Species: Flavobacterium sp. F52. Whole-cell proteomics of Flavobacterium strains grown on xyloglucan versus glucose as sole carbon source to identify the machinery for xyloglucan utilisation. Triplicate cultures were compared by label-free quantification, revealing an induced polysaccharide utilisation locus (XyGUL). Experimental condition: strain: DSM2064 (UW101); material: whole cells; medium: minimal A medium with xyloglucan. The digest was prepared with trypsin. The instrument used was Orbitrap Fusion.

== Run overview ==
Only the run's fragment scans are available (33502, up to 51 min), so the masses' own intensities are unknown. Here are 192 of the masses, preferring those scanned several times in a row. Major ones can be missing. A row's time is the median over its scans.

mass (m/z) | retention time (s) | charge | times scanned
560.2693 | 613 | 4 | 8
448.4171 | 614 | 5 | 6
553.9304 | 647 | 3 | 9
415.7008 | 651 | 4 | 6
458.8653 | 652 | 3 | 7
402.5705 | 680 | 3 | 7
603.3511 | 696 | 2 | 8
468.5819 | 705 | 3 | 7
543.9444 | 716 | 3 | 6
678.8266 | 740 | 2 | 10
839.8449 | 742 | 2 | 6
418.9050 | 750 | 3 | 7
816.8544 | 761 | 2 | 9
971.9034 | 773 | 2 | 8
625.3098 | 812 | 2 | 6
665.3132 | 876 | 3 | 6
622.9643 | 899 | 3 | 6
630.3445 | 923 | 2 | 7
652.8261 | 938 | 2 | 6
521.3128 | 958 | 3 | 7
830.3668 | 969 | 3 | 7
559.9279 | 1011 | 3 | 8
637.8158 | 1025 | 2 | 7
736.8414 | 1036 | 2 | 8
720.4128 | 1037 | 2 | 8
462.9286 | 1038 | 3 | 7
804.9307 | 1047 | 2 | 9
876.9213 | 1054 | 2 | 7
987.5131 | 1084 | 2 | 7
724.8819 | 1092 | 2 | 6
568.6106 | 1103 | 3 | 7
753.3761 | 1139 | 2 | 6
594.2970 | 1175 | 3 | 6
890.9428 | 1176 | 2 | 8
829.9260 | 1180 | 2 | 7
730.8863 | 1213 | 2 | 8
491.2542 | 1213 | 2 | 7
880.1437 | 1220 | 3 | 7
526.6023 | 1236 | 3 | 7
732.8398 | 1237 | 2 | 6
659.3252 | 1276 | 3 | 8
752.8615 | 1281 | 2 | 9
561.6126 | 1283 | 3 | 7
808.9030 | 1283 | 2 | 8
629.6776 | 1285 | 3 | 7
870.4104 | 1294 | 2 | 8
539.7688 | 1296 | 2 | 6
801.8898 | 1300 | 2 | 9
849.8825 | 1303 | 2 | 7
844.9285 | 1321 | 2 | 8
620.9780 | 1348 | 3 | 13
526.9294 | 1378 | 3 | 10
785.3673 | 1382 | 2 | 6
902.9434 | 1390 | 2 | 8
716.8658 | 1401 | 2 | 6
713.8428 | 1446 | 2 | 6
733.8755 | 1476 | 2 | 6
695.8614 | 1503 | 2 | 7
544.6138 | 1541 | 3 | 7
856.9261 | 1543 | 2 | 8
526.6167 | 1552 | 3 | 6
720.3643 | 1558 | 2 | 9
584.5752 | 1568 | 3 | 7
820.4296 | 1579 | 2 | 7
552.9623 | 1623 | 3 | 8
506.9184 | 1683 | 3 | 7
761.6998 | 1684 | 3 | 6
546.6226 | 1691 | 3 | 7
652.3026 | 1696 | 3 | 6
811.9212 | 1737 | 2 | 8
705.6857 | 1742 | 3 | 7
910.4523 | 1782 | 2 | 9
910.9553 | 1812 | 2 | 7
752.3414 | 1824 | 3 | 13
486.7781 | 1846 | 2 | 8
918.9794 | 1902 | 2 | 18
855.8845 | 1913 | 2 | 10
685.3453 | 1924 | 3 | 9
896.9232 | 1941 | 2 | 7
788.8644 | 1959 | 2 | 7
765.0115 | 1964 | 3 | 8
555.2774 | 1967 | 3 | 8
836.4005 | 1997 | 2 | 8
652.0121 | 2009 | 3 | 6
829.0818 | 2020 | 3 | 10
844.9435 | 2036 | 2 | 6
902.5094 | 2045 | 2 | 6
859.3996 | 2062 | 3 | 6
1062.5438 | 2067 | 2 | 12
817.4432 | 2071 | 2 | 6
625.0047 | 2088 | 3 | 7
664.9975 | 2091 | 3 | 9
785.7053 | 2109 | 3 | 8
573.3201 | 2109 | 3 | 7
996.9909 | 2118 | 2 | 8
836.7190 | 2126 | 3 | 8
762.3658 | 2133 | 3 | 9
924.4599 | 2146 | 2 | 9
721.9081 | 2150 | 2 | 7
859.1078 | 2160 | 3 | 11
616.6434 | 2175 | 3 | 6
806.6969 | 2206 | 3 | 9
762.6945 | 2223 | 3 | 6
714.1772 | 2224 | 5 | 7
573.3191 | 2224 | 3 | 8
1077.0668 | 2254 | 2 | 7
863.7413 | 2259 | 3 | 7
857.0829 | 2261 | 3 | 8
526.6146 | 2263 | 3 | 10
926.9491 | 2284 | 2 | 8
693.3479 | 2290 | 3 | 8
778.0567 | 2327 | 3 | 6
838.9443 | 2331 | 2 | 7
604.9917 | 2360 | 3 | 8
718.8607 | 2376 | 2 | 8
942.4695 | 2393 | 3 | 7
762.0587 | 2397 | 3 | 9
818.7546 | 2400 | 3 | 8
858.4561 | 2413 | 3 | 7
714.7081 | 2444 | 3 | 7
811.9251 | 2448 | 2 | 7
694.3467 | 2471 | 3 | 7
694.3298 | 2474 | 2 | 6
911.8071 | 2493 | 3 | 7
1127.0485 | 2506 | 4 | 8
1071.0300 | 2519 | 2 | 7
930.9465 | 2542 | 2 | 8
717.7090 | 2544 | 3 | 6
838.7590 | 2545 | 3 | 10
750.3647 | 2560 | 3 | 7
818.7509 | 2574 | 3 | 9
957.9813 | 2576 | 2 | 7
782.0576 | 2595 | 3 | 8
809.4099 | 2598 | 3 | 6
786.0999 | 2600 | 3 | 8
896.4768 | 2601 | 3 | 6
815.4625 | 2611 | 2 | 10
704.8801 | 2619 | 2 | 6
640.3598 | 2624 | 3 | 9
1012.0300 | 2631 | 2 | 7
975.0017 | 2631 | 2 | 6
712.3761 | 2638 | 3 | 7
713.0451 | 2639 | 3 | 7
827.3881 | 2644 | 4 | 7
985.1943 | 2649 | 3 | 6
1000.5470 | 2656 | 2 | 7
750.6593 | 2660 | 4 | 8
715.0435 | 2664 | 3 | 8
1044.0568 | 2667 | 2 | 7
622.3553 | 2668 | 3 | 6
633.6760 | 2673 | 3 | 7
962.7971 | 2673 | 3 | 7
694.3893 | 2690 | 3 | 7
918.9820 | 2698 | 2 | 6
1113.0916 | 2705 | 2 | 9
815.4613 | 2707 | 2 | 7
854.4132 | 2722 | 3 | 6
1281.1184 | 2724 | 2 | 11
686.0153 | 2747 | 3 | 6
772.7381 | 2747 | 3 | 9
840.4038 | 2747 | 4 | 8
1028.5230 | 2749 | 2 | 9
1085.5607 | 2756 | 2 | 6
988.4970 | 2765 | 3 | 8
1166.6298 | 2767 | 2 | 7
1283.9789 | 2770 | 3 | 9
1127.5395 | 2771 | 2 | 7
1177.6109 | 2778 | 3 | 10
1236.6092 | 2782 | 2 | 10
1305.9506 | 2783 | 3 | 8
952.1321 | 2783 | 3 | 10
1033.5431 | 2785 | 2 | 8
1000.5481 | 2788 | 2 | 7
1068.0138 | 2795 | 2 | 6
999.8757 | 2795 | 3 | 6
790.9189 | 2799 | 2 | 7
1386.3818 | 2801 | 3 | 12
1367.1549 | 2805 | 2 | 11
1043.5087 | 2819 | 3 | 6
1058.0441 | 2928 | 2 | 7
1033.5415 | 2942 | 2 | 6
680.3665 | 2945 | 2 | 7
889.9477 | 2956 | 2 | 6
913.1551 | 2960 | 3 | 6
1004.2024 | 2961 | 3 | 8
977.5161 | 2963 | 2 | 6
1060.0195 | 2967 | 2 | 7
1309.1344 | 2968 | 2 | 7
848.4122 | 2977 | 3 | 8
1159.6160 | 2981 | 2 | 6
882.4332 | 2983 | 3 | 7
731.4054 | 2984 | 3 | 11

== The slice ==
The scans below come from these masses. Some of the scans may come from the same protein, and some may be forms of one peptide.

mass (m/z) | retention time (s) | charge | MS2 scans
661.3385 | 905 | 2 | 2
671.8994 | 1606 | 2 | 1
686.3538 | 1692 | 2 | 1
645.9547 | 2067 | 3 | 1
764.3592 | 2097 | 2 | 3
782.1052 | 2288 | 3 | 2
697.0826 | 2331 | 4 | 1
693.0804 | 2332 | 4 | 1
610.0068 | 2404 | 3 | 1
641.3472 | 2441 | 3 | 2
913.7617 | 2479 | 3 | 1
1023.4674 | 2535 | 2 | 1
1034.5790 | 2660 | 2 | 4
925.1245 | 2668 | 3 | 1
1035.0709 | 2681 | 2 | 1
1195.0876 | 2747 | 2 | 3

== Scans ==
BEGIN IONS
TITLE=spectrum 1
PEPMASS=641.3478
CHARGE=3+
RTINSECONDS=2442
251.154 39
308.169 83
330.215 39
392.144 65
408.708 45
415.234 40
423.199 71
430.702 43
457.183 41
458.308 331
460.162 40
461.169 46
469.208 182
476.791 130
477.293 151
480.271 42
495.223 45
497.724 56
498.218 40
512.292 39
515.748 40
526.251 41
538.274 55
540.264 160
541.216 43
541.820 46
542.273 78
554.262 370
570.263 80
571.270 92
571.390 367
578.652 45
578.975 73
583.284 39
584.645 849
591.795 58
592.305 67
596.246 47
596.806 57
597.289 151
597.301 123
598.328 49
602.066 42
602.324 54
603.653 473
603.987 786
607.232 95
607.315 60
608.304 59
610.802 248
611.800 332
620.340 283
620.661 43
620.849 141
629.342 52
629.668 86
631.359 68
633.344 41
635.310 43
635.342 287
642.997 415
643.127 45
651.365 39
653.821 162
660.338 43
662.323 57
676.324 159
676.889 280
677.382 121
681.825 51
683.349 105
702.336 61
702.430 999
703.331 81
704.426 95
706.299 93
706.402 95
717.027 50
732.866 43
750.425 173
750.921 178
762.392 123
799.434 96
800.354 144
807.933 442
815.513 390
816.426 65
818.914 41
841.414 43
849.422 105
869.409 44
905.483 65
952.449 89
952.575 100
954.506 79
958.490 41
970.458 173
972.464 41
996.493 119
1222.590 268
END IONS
Labelled peaks:
308.169 b3
415.234 int LMLG
423.199 b4
457.183 int GHDF
458.308 y4
476.791 y8++
477.293 y8++ 13C
542.273 a5
554.262 b10++
570.263 b5
571.390 y5
584.645 y15+++
603.653 y16+++
603.987 y16+++ 13C
610.802 b11++
620.340 y11++
635.342 precursor-H2O+++
676.324 b12++
676.889 y12++
683.349 b6
702.430 y6
732.866 b13++
750.425 y13++
750.921 y13++ 13C
807.933 y14++
815.513 y7
841.414 b8
952.449 b9-H2O
952.575 y8
970.458 b9
Candidate: LGHDFIGTEHLMLGILR
Conf.: 0.99
Source protein: ATP-dependent Clp protease ATP-binding subunit ClpC (clpC, A0AAC9CY99, Flavobacterium anhuiense)

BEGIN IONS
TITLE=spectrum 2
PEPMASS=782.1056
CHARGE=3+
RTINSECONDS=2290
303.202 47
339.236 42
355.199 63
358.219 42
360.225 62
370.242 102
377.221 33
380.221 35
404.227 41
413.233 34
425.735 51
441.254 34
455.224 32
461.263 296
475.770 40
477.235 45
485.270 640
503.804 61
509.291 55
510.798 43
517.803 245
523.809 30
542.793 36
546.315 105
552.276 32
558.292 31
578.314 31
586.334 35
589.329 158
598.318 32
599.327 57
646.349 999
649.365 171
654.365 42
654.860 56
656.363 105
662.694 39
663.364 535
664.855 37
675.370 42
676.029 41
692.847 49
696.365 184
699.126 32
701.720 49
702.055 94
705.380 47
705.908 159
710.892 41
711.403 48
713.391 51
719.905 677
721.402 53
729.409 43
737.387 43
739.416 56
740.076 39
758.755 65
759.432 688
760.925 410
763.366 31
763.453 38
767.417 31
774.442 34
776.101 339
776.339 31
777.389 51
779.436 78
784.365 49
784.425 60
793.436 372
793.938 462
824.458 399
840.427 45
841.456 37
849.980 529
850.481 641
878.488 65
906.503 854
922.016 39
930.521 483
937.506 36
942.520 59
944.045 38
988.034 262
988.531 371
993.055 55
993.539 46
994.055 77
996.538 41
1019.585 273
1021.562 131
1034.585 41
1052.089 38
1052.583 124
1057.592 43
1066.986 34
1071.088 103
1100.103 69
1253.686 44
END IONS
Labelled peaks:
303.202 y3
339.236 int KPI
355.199 int PIGS
360.225 y4
370.242 b4
380.221 y8++
455.224 int KDPN
485.270 b5
509.291 b10-NH3++
517.803 b10++
546.315 b11++
589.329 y6
646.349 y7
654.365 b13-H2O++
663.364 b13++
696.365 b7
701.720 y20+++
702.055 y20+++ 13C
710.892 b14-H2O++
719.905 b14++
739.416 y21+++
759.432 y8
760.925 y15++
776.101 precursor-H2O+++
784.425 b15-H2O++
793.436 b15++
793.938 b15++ 13C
824.458 b8
849.980 b16++
850.481 b16++ 13C
878.488 b17++
906.503 y9
922.016 y18-NH3++
930.521 y18++
942.520 b18++
988.034 y19++
988.531 y19++ 13C
993.055 b19++
1019.585 y10
1021.562 b20++
1052.089 y20++
1071.088 b21++
1100.103 y21-NH3++
1253.686 y12
Candidate: AGLKDPNKPIGSFIFLGQTGVGK
Conf.: 0.99
Source protein: ATP-dependent Clp protease ATP-binding subunit ClpC (clpC, A0AAC9CY99, Flavobacterium anhuiense)

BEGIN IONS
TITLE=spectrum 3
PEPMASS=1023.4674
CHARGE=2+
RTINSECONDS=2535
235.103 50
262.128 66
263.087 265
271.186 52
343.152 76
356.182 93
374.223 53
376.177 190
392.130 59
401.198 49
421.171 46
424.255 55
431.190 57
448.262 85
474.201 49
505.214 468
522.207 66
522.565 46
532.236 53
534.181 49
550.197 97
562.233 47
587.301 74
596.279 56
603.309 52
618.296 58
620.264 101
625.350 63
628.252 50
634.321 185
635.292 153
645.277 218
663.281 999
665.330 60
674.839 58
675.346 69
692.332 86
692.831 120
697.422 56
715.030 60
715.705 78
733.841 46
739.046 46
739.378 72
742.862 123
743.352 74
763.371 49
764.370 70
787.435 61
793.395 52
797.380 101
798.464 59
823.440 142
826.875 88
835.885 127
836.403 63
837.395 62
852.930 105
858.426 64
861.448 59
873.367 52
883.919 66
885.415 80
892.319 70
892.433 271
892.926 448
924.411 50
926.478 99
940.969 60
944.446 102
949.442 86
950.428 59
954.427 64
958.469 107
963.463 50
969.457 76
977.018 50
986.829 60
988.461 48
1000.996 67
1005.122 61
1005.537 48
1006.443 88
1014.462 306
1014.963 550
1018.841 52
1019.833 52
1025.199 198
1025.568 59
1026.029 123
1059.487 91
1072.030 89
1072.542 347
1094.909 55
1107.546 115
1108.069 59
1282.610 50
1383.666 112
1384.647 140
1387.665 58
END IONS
Labelled peaks:
263.087 b2
376.177 b3
421.171 int YQE
505.214 b4
562.233 b5
634.321 y5
635.292 y10-NH3++
645.277 b6-H2O
663.281 b6
692.332 y11++
692.831 y11++ 13C
733.841 y12-H2O++
742.862 y12++
797.380 y6
826.875 y14-H2O++
835.885 y14++
883.919 y15-NH3++
892.433 y15++
944.446 y7
949.442 y16-NH3++
969.457 b9-H2O
1014.462 precursor-H2O++
1014.963 precursor-NH3++
1059.487 y8
1383.666 y11
Candidate: MMLEGTPNLDFYQEMVK
Conf.: 0.99

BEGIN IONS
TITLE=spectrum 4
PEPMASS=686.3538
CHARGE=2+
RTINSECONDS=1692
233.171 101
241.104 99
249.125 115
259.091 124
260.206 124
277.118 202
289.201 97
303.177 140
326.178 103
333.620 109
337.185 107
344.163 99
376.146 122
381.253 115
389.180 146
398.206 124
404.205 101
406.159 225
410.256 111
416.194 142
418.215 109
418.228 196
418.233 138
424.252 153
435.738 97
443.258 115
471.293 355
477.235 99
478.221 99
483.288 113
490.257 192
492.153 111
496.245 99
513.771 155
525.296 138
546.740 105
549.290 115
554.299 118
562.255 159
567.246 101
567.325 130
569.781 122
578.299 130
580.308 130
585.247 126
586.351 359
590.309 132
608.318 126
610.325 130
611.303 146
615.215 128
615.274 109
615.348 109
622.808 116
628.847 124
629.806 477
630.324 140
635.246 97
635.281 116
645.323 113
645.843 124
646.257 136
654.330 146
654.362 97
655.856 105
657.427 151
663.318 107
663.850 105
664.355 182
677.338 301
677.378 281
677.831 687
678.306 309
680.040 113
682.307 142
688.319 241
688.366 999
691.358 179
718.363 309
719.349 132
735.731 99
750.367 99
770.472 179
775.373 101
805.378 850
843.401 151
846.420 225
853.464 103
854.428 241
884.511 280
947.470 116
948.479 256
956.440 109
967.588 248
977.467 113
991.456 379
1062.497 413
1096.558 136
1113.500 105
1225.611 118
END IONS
Labelled peaks:
303.177 y2
381.253 b4
416.194 int AWSA
567.325 b5
629.806 y12++
654.362 b6
677.338 precursor-H2O++
677.831 precursor-NH3++
805.378 y8
991.456 y9
1062.497 y10
Candidate: LPVAWSASAADQR
Conf.: 0.99
Probable co-eluting peptide: FEELYTDSQLK (2+, m/z 686.83): b2 277.118, b3 406.159, y5 590.309, b5 682.307, y6 691.358, y7 854.428

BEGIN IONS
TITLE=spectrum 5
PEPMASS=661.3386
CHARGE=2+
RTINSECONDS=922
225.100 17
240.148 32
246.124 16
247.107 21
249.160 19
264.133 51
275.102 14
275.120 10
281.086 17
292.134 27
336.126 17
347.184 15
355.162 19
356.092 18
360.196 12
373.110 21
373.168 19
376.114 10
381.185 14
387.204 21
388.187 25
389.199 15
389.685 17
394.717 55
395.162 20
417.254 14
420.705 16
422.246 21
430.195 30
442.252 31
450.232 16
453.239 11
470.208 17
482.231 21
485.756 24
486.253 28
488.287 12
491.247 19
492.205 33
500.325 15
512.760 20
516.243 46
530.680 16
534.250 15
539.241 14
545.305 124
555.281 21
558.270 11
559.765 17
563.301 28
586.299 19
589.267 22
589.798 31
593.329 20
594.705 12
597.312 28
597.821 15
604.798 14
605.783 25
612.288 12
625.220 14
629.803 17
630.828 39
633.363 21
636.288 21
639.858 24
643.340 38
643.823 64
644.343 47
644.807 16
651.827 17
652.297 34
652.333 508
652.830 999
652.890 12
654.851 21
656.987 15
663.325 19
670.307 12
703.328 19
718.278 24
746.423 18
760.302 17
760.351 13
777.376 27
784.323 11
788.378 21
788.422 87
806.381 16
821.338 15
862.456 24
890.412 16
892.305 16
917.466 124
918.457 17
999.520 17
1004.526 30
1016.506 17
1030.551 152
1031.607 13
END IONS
Labelled peaks:
264.133 a2
275.102 b2-NH3
292.134 b2
387.204 b3-H2O
388.187 b3-NH3
389.199 b6++
394.717 y7++
417.254 y3
430.195 int EKDG
450.232 y8-H2O++
486.253 int IEKD
488.287 y4
516.243 b4-H2O
534.250 b4
545.305 y5
597.312 y10++
644.343 b5-H2O
652.333 precursor-H2O++
652.830 precursor-NH3++
760.351 b6-NH3
777.376 b6
788.422 y7
917.466 y8
1030.551 y9
Candidate: QYIEKDGALER
Conf.: 0.99
Source protein: ATP-dependent Clp protease ATP-binding subunit ClpC (clpC, A0AAC9CY99, Flavobacterium anhuiense)

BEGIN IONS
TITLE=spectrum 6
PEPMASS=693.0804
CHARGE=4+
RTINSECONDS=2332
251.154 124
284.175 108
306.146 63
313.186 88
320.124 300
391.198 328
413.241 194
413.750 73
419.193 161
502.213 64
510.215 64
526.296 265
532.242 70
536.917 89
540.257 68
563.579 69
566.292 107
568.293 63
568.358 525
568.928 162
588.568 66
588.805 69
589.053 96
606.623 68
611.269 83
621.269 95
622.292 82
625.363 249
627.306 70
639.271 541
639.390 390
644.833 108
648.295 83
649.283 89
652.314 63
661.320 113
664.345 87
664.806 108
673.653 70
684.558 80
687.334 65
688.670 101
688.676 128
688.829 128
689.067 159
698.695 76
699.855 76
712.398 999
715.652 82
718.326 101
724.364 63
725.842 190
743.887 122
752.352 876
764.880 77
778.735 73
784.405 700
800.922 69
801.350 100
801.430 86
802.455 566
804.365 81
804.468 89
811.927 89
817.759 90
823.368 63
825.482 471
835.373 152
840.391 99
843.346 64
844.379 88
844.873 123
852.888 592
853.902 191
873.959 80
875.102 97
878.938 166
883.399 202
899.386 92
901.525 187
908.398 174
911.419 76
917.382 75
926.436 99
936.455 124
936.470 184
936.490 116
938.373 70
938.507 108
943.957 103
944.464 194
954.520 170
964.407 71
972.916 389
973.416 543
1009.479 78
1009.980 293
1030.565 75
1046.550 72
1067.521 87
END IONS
Labelled peaks:
284.175 y2
313.186 y5++
413.241 y7++
526.296 y4
625.363 y5
639.271 b6
664.806 y23++++
688.829 precursor-NH3++++
712.398 y6
715.652 b19+++
724.364 a7
752.352 b7
811.927 y14-H2O++
825.482 y7
840.391 y22+++
883.399 b8
899.386 b16-H2O++
908.398 b16++
943.957 y16++
944.464 y16++ 13C
954.520 y8
964.407 b17-NH3++
972.916 b17++
973.416 b17++ 13C
1009.479 y17++
Candidate: IHSGDEIMMDLKDDSQELSVEIHK
Conf.: 0.90
Source protein: a variant or close relative of ATP-dependent Clp protease ATP-binding subunit ClpC (clpC, A0AAC9CY99, Flavobacterium anhuiense)
Probable co-eluting peptide: FGDVPYTDKFLAQADAEVYAPAKPR (4+, m/z 693.10): b3 320.124, b4 419.193, y5 568.358, y6 639.390, y7 802.455, y8 901.525, y9 1030.565

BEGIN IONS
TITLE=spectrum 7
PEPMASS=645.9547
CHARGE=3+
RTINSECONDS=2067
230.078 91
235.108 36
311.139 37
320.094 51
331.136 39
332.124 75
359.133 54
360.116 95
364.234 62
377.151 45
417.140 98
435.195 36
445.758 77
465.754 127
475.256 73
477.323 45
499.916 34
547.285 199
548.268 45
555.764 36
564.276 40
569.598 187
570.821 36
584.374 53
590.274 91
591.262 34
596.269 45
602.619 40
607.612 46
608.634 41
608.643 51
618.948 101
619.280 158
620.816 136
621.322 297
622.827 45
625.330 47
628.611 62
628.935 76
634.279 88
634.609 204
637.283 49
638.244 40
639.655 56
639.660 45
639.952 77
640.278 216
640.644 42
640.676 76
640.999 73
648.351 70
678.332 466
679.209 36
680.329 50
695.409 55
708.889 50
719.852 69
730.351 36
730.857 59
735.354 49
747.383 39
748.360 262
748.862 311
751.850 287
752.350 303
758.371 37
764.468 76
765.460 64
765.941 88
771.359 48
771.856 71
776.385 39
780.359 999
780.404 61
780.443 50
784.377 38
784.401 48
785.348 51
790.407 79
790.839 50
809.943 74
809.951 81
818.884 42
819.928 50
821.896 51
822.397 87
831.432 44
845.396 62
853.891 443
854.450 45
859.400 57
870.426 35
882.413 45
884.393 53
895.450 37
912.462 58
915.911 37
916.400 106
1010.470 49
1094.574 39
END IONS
Labelled peaks:
230.078 b2
359.133 b3-H2O
360.116 b3-NH3
377.151 b3
417.140 b4-NH3
465.754 y8++
475.256 y4
547.285 y9++
569.598 y14+++
590.274 y5
607.612 y15+++
620.816 y10++
639.952 precursor-H2O+++
640.278 precursor-NH3+++
678.332 y11++
679.209 b6-NH3
719.852 y12-CH4SO++
748.360 y13-CH4SO++
748.862 y13-CH4SO++ 13C
751.850 y12++
752.350 y12++ 13C
771.359 y13-H2O++
771.856 y13-NH3++
780.359 y13++
821.896 y14-CH4SO++
822.397 y14-CH4SO++ 13C
845.396 y14-NH3++
853.891 y14++
Candidate: DNFGM[Oxidation]DFYALRDEAQK
Conf.: 0.99

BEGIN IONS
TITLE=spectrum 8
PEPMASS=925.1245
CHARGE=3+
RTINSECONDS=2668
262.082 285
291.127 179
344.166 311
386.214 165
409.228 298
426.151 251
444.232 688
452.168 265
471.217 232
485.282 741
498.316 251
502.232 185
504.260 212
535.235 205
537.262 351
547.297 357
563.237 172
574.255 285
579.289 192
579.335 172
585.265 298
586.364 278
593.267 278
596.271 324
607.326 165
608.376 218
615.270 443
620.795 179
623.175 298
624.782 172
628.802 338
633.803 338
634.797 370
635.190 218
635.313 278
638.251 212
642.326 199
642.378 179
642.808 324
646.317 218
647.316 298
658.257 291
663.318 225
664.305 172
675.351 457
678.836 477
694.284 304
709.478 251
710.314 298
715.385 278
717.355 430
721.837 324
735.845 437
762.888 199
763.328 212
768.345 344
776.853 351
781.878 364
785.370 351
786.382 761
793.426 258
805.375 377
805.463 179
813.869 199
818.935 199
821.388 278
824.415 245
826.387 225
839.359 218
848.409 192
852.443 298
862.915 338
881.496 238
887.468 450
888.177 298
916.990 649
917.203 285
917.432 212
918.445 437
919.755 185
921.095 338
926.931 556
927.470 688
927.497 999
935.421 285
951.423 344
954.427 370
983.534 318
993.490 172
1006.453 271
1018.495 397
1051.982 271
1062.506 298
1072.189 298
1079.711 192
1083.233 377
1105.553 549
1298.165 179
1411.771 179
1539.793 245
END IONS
Labelled peaks:
444.232 y8++
485.282 y4
593.267 b10++
633.803 b11-H2O++
642.808 b11++
735.845 b13++
776.853 b14-NH3++
785.370 b14++
786.382 y15-NH3++
826.387 b15-NH3++
887.468 y8
935.421 b17-NH3++
1018.495 y9
1105.553 y10
Candidate: NNRIEVTEDNVADVVSMMTGIPVNR
Conf.: 0.90
Source protein: ATP-dependent Clp protease ATP-binding subunit ClpC (clpC, A0AAC9CY99, Flavobacterium anhuiense)

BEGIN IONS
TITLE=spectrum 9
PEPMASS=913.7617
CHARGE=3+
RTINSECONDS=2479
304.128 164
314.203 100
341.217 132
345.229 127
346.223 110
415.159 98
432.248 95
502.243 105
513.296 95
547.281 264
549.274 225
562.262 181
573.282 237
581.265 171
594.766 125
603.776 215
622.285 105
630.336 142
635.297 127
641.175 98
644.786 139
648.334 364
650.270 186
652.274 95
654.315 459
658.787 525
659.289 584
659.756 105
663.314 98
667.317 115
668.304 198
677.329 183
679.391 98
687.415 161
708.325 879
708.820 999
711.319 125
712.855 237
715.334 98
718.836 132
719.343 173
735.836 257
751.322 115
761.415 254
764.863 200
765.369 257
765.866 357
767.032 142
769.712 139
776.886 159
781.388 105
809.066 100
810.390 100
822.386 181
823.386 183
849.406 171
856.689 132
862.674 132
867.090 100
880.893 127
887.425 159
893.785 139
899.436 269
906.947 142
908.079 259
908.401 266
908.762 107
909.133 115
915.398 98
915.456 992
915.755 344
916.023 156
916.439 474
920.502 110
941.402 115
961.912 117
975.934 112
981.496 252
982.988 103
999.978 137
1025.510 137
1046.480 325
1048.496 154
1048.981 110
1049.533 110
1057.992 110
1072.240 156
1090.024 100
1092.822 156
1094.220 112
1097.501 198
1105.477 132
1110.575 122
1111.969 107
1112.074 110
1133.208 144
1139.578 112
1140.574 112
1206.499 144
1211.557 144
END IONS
Labelled peaks:
341.217 int LQV
345.229 y3
432.248 y4
502.243 b5-H2O
547.281 y5
594.766 b10++
648.334 y6
650.270 b11-NH3++
654.315 y12-NH3++
658.787 b11++
659.289 b11++ 13C
667.317 b6
708.325 b12++
761.415 y7
764.863 b13++
765.369 b13++ 13C
765.866 b13++ 13C2
822.386 b14++
908.079 precursor-NH3+++
908.401 b16++
981.496 y9
1046.480 b18++
1211.557 y11
Candidate: AHPDVFNM[Oxidation]M[Oxidation]LQVLDDGYLTDSLGR
Conf.: 0.99
Source protein: ATP-dependent Clp protease ATP-binding subunit ClpC (clpC, A0AAC9CY99, Flavobacterium anhuiense)

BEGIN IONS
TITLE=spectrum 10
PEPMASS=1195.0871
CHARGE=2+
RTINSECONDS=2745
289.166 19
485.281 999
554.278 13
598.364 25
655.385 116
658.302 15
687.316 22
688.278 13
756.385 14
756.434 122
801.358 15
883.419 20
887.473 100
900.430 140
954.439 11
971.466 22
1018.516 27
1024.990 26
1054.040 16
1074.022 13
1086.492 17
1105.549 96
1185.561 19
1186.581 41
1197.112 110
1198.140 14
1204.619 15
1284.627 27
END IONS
Compared with scan 8, the neutral mass is about 384.19 Da lighter. Shared peaks include scan 8's y4, y8, y9 and y10.
Labelled peaks:
485.281 y4
554.278 b5-H2O
598.364 y5
655.385 y6
687.316 b6
756.434 y7
801.358 b7
887.473 y8
900.430 b8
954.439 b9-NH3
971.466 b9
1018.516 y9
1074.022 y20++
1086.492 b10
1105.549 y10
1185.561 b11
1186.581 precursor-NH3++
1204.619 y11
1284.627 b12
Candidate: IEVTEDNVADVVSMMTGIPVNR
Conf.: 0.99
Source protein: ATP-dependent Clp protease ATP-binding subunit ClpC (clpC, A0AAC9CY99, Flavobacterium anhuiense)

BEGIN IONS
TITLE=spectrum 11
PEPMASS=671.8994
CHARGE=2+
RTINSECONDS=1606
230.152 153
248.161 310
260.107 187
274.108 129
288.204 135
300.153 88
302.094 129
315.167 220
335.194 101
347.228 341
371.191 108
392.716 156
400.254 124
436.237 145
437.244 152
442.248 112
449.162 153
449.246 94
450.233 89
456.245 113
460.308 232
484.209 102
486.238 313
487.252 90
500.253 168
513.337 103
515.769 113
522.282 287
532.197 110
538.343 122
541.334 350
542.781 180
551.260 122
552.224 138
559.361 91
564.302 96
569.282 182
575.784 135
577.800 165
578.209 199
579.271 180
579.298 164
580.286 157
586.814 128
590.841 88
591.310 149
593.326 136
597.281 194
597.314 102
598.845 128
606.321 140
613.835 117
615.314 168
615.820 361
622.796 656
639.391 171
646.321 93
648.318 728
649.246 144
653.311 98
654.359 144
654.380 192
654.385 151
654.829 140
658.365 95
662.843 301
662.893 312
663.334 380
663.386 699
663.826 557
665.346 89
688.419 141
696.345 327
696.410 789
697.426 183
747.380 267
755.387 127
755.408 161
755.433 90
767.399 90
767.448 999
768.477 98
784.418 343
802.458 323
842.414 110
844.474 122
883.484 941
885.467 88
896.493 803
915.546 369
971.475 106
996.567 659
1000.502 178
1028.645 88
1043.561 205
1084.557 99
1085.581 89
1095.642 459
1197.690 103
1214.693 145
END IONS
Labelled peaks:
230.152 y2-H2O
248.161 y2
300.153 int GEI
315.167 b3
347.228 y3
392.716 b7++
442.248 b8++
456.245 int LNEV
460.308 y4
513.337 a5
541.334 b5
598.845 b11++
662.893 precursor-H2O++
663.386 precursor-NH3++
688.419 y6
767.399 b7-NH3
784.418 b7
802.458 y7
883.484 b8
915.546 y8
996.567 b9
1028.645 y9
1095.642 b10
1197.690 y11-NH3
1214.693 y11
Candidate: KGEILNEVIVTK
Conf.: 0.75
Other candidates: KGEILNEVLVTK (0.25)
I/L variants: identical fragment masses.
Source protein: TonB-dependent receptor BfrD (bfrD, A0AAC9CXI6, Flavobacterium anhuiense)

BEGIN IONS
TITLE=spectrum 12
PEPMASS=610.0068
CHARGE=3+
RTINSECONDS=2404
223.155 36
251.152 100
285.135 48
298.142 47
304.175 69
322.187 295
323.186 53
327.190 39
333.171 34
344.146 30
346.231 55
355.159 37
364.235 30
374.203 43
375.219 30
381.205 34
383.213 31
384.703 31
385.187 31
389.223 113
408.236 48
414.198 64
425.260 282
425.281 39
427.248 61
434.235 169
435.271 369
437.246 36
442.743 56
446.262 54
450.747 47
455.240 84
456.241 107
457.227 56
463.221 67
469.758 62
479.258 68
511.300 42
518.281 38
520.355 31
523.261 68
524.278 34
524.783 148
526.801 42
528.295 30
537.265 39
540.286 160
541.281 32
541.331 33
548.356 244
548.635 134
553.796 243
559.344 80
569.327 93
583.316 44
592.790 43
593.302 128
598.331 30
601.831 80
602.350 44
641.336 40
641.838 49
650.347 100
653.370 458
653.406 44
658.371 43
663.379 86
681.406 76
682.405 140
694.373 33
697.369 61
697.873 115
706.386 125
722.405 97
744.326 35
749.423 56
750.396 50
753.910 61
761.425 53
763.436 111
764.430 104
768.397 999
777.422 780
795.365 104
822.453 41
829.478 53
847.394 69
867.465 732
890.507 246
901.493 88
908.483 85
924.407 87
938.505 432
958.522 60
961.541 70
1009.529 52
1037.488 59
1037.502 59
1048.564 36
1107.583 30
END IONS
Labelled peaks:
223.155 int IH-CO
251.152 int IH
304.175 b3-H2O
322.187 b3
323.186 b6-H2O++
327.190 y5++
344.146 int DLD
364.235 int IHI
384.703 y6++
408.236 y3-NH3
414.198 int N[Deamidated]NLA
425.260 y3
434.235 y7++
435.271 b4
437.246 b8-NH3++
456.241 int ILN[Deamidated]N
469.758 y8++
479.258 int HILN[Deamidated]
520.355 a5
523.261 y4-NH3
540.286 y4
548.356 b5
548.635 y14+++
583.316 y10++
653.370 y5
663.379 b6
697.369 y12++
749.423 a7
750.396 y6-H2O
753.910 y13++
768.397 y6
777.422 b7
822.453 y14++
867.465 y7
890.507 b8
938.505 y8
961.541 b9
Candidate: AIHILN[Deamidated]NLAVDLDHLR
Conf.: 0.98
Source protein: ATP-dependent Clp protease ATP-binding subunit ClpC (clpC, A0AAC9CY99, Flavobacterium anhuiense)

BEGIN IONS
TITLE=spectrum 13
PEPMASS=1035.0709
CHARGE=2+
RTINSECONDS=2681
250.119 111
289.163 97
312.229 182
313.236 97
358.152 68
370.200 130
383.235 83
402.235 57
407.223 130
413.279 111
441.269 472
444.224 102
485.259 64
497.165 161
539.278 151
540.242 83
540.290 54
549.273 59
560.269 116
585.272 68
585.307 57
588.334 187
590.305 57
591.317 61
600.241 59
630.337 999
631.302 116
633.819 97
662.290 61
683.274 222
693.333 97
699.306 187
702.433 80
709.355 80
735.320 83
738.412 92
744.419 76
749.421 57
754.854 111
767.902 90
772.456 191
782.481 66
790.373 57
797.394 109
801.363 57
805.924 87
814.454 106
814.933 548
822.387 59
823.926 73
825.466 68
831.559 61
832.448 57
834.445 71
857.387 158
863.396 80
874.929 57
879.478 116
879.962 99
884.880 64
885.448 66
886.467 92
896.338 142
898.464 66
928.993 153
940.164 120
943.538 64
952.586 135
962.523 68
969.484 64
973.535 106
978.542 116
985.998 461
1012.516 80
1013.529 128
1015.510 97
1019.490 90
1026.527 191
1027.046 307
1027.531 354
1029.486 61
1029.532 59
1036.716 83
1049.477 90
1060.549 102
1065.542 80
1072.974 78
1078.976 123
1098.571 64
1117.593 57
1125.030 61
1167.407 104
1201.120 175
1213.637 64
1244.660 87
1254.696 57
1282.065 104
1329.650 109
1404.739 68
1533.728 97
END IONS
Labelled peaks: no ion series assigned
Candidate: none found

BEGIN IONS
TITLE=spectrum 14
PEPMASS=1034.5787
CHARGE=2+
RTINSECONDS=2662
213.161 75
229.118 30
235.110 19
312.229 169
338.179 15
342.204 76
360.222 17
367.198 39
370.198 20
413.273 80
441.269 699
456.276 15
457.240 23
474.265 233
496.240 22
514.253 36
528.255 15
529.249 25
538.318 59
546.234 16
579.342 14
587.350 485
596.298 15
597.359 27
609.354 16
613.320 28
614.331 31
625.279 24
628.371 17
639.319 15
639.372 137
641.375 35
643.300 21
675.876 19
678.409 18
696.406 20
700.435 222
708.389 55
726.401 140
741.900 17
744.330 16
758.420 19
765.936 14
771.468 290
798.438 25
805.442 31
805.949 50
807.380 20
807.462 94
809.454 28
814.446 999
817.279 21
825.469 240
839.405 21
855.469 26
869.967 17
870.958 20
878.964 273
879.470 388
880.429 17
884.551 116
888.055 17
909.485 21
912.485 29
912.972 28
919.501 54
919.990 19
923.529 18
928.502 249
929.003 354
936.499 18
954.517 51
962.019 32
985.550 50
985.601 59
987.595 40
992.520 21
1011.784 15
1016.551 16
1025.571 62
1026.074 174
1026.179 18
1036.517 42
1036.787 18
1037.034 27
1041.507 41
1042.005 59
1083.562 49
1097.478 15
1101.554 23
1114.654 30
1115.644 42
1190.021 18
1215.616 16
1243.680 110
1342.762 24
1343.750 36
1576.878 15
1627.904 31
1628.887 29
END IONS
Labelled peaks:
213.161 b2
229.118 int VE
312.229 b3
342.204 int IVE
360.222 y3
413.273 a4
441.269 b4
457.240 y4-NH3
474.265 y4
514.253 int PTSVE
538.318 b5
587.350 y5
639.372 b6
700.435 y6
708.389 b7-H2O
726.401 b7
765.936 y14++
771.468 y7
805.442 y15-H2O++
805.949 y15-NH3++
807.462 b8-H2O
814.446 y15++
825.469 b8
869.967 y16-H2O++
878.964 y16++
879.470 y16++ 13C
884.551 y8
919.501 y17-H2O++
919.990 y17-NH3++
928.502 y17++
929.003 y17++ 13C
936.499 b9-H2O
954.517 b9
985.601 y9
1025.571 precursor-H2O++
1026.074 precursor-NH3++
1083.562 b10
1114.654 y10
1243.680 y11
1342.762 y12
1576.878 b15-H2O
1627.904 y15
Candidate: VIVEPTSVEETIAILNNVK
Conf.: 0.99
Source protein: ATP-dependent Clp protease ATP-binding subunit ClpC (clpC, A0AAC9CY99, Flavobacterium anhuiense)

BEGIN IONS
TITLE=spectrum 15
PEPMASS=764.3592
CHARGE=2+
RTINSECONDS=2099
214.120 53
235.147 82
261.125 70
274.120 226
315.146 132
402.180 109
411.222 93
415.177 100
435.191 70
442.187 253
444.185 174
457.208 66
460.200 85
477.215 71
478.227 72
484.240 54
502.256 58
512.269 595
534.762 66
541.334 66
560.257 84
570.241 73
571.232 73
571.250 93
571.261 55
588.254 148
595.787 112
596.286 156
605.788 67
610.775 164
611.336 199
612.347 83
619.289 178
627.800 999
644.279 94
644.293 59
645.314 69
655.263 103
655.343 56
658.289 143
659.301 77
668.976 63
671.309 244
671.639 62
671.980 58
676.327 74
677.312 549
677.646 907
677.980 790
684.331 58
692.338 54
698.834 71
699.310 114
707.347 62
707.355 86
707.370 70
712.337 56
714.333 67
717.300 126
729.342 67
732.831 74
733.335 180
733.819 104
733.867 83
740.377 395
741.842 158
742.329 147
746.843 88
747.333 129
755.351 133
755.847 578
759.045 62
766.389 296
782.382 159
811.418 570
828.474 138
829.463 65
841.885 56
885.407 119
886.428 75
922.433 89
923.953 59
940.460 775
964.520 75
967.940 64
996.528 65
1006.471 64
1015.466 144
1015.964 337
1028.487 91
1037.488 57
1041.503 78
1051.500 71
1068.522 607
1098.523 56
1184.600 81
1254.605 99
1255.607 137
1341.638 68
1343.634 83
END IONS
Labelled peaks:
274.120 b2
315.146 int WQ
411.222 y3
442.187 b3-H2O
444.185 int WQE
460.200 b3
512.269 y4
534.762 y9++
560.257 a4
570.241 b4-H2O
571.232 b4-NH3
588.254 b4
611.336 y5
619.289 y10-NH3++
627.800 y10++
671.309 y11++
717.300 b5
740.377 y6
755.351 precursor-H2O++
755.847 precursor-NH3++
811.418 y7
922.433 y8-H2O
940.460 y8
1051.500 y9-NH3
1068.522 y9
1254.605 y10
1255.607 y10 13C
1341.638 y11
Candidate: WSWQEAEVTTYK
Conf.: 0.99
Source protein: TonB-dependent receptor BfrD (bfrD, A0AAC9CXI6, Flavobacterium anhuiense)

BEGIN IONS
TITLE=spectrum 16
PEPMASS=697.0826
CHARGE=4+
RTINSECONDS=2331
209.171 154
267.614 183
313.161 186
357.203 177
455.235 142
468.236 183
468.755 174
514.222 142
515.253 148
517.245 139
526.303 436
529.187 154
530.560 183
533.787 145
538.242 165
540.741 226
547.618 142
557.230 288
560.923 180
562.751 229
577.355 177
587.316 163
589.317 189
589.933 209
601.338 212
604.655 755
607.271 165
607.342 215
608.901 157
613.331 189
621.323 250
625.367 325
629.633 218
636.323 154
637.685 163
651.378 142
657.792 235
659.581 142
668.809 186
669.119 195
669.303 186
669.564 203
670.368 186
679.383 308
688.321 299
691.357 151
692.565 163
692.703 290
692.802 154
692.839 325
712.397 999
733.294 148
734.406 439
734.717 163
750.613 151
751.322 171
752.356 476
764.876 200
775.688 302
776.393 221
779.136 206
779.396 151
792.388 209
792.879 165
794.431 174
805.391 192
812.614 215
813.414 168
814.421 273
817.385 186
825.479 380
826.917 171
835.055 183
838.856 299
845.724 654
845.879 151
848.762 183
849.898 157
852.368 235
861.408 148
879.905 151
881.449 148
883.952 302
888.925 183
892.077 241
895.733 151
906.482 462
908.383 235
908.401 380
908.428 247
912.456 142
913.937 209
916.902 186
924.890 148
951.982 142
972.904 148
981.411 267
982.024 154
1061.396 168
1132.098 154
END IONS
Labelled peaks:
468.755 y8-H2O++
526.303 y4
547.618 y14+++
625.367 y5
668.809 y23++++
712.397 y6
752.356 b7
825.479 y7
845.724 y22+++
852.368 b15++
Candidate: IHSGDEIMM[Oxidation]DLKDDSQELSVEIHK
Conf.: 0.50
Other candidates: IHSGDEIM[Oxidation]MDLKDDSQELSVEIHK (0.40)
The site of the modification is ambiguous.
Source protein: a variant or close relative of ATP-dependent Clp protease ATP-binding subunit ClpC (clpC, A0AAC9CY99, Flavobacterium anhuiense)

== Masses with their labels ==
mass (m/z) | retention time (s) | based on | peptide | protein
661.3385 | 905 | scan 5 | QYIEKDGALER | clpC
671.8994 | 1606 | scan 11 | KGEILNEVIVTK (I or L uncertain) | bfrD
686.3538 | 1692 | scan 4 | LPVAWSASAADQR | -
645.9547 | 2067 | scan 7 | DNFGM[Oxidation]DFYALRDEAQK | -
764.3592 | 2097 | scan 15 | WSWQEAEVTTYK | bfrD
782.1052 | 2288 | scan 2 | AGLKDPNKPIGSFIFLGQTGVGK | clpC
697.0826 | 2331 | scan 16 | IHSGDEIMM[Oxidation]DLKDDSQELSVEIHK (site uncertain) | a variant or close relative of clpC
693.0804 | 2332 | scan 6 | IHSGDEIMMDLKDDSQELSVEIHK | a variant or close relative of clpC
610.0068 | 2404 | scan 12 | AIHILN[Deamidated]NLAVDLDHLR | clpC
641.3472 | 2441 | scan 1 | LGHDFIGTEHLMLGILR | clpC
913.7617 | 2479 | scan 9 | AHPDVFNM[Oxidation]M[Oxidation]LQVLDDGYLTDSLGR | clpC
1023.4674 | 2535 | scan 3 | MMLEGTPNLDFYQEMVK | -
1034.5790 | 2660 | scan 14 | VIVEPTSVEETIAILNNVK | clpC
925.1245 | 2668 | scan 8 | NNRIEVTEDNVADVVSMMTGIPVNR | clpC
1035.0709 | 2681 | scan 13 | unassigned | -
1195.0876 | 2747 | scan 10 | IEVTEDNVADVVSMMTGIPVNR | clpC

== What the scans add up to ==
- Scans 1, 2, 5, 6, 8, 9, 10, 12, 14 and 16: 9 peptides of ATP-dependent Clp protease ATP-binding subunit ClpC (clpC, A0AAC9CY99, Flavobacterium anhuiense) or of its close relatives.
- Scans 11 and 15: 2 peptides of TonB-dependent receptor BfrD (bfrD, A0AAC9CXI6, Flavobacterium anhuiense). These scans cover residues 38-49 and 459-470 of its 767 residues.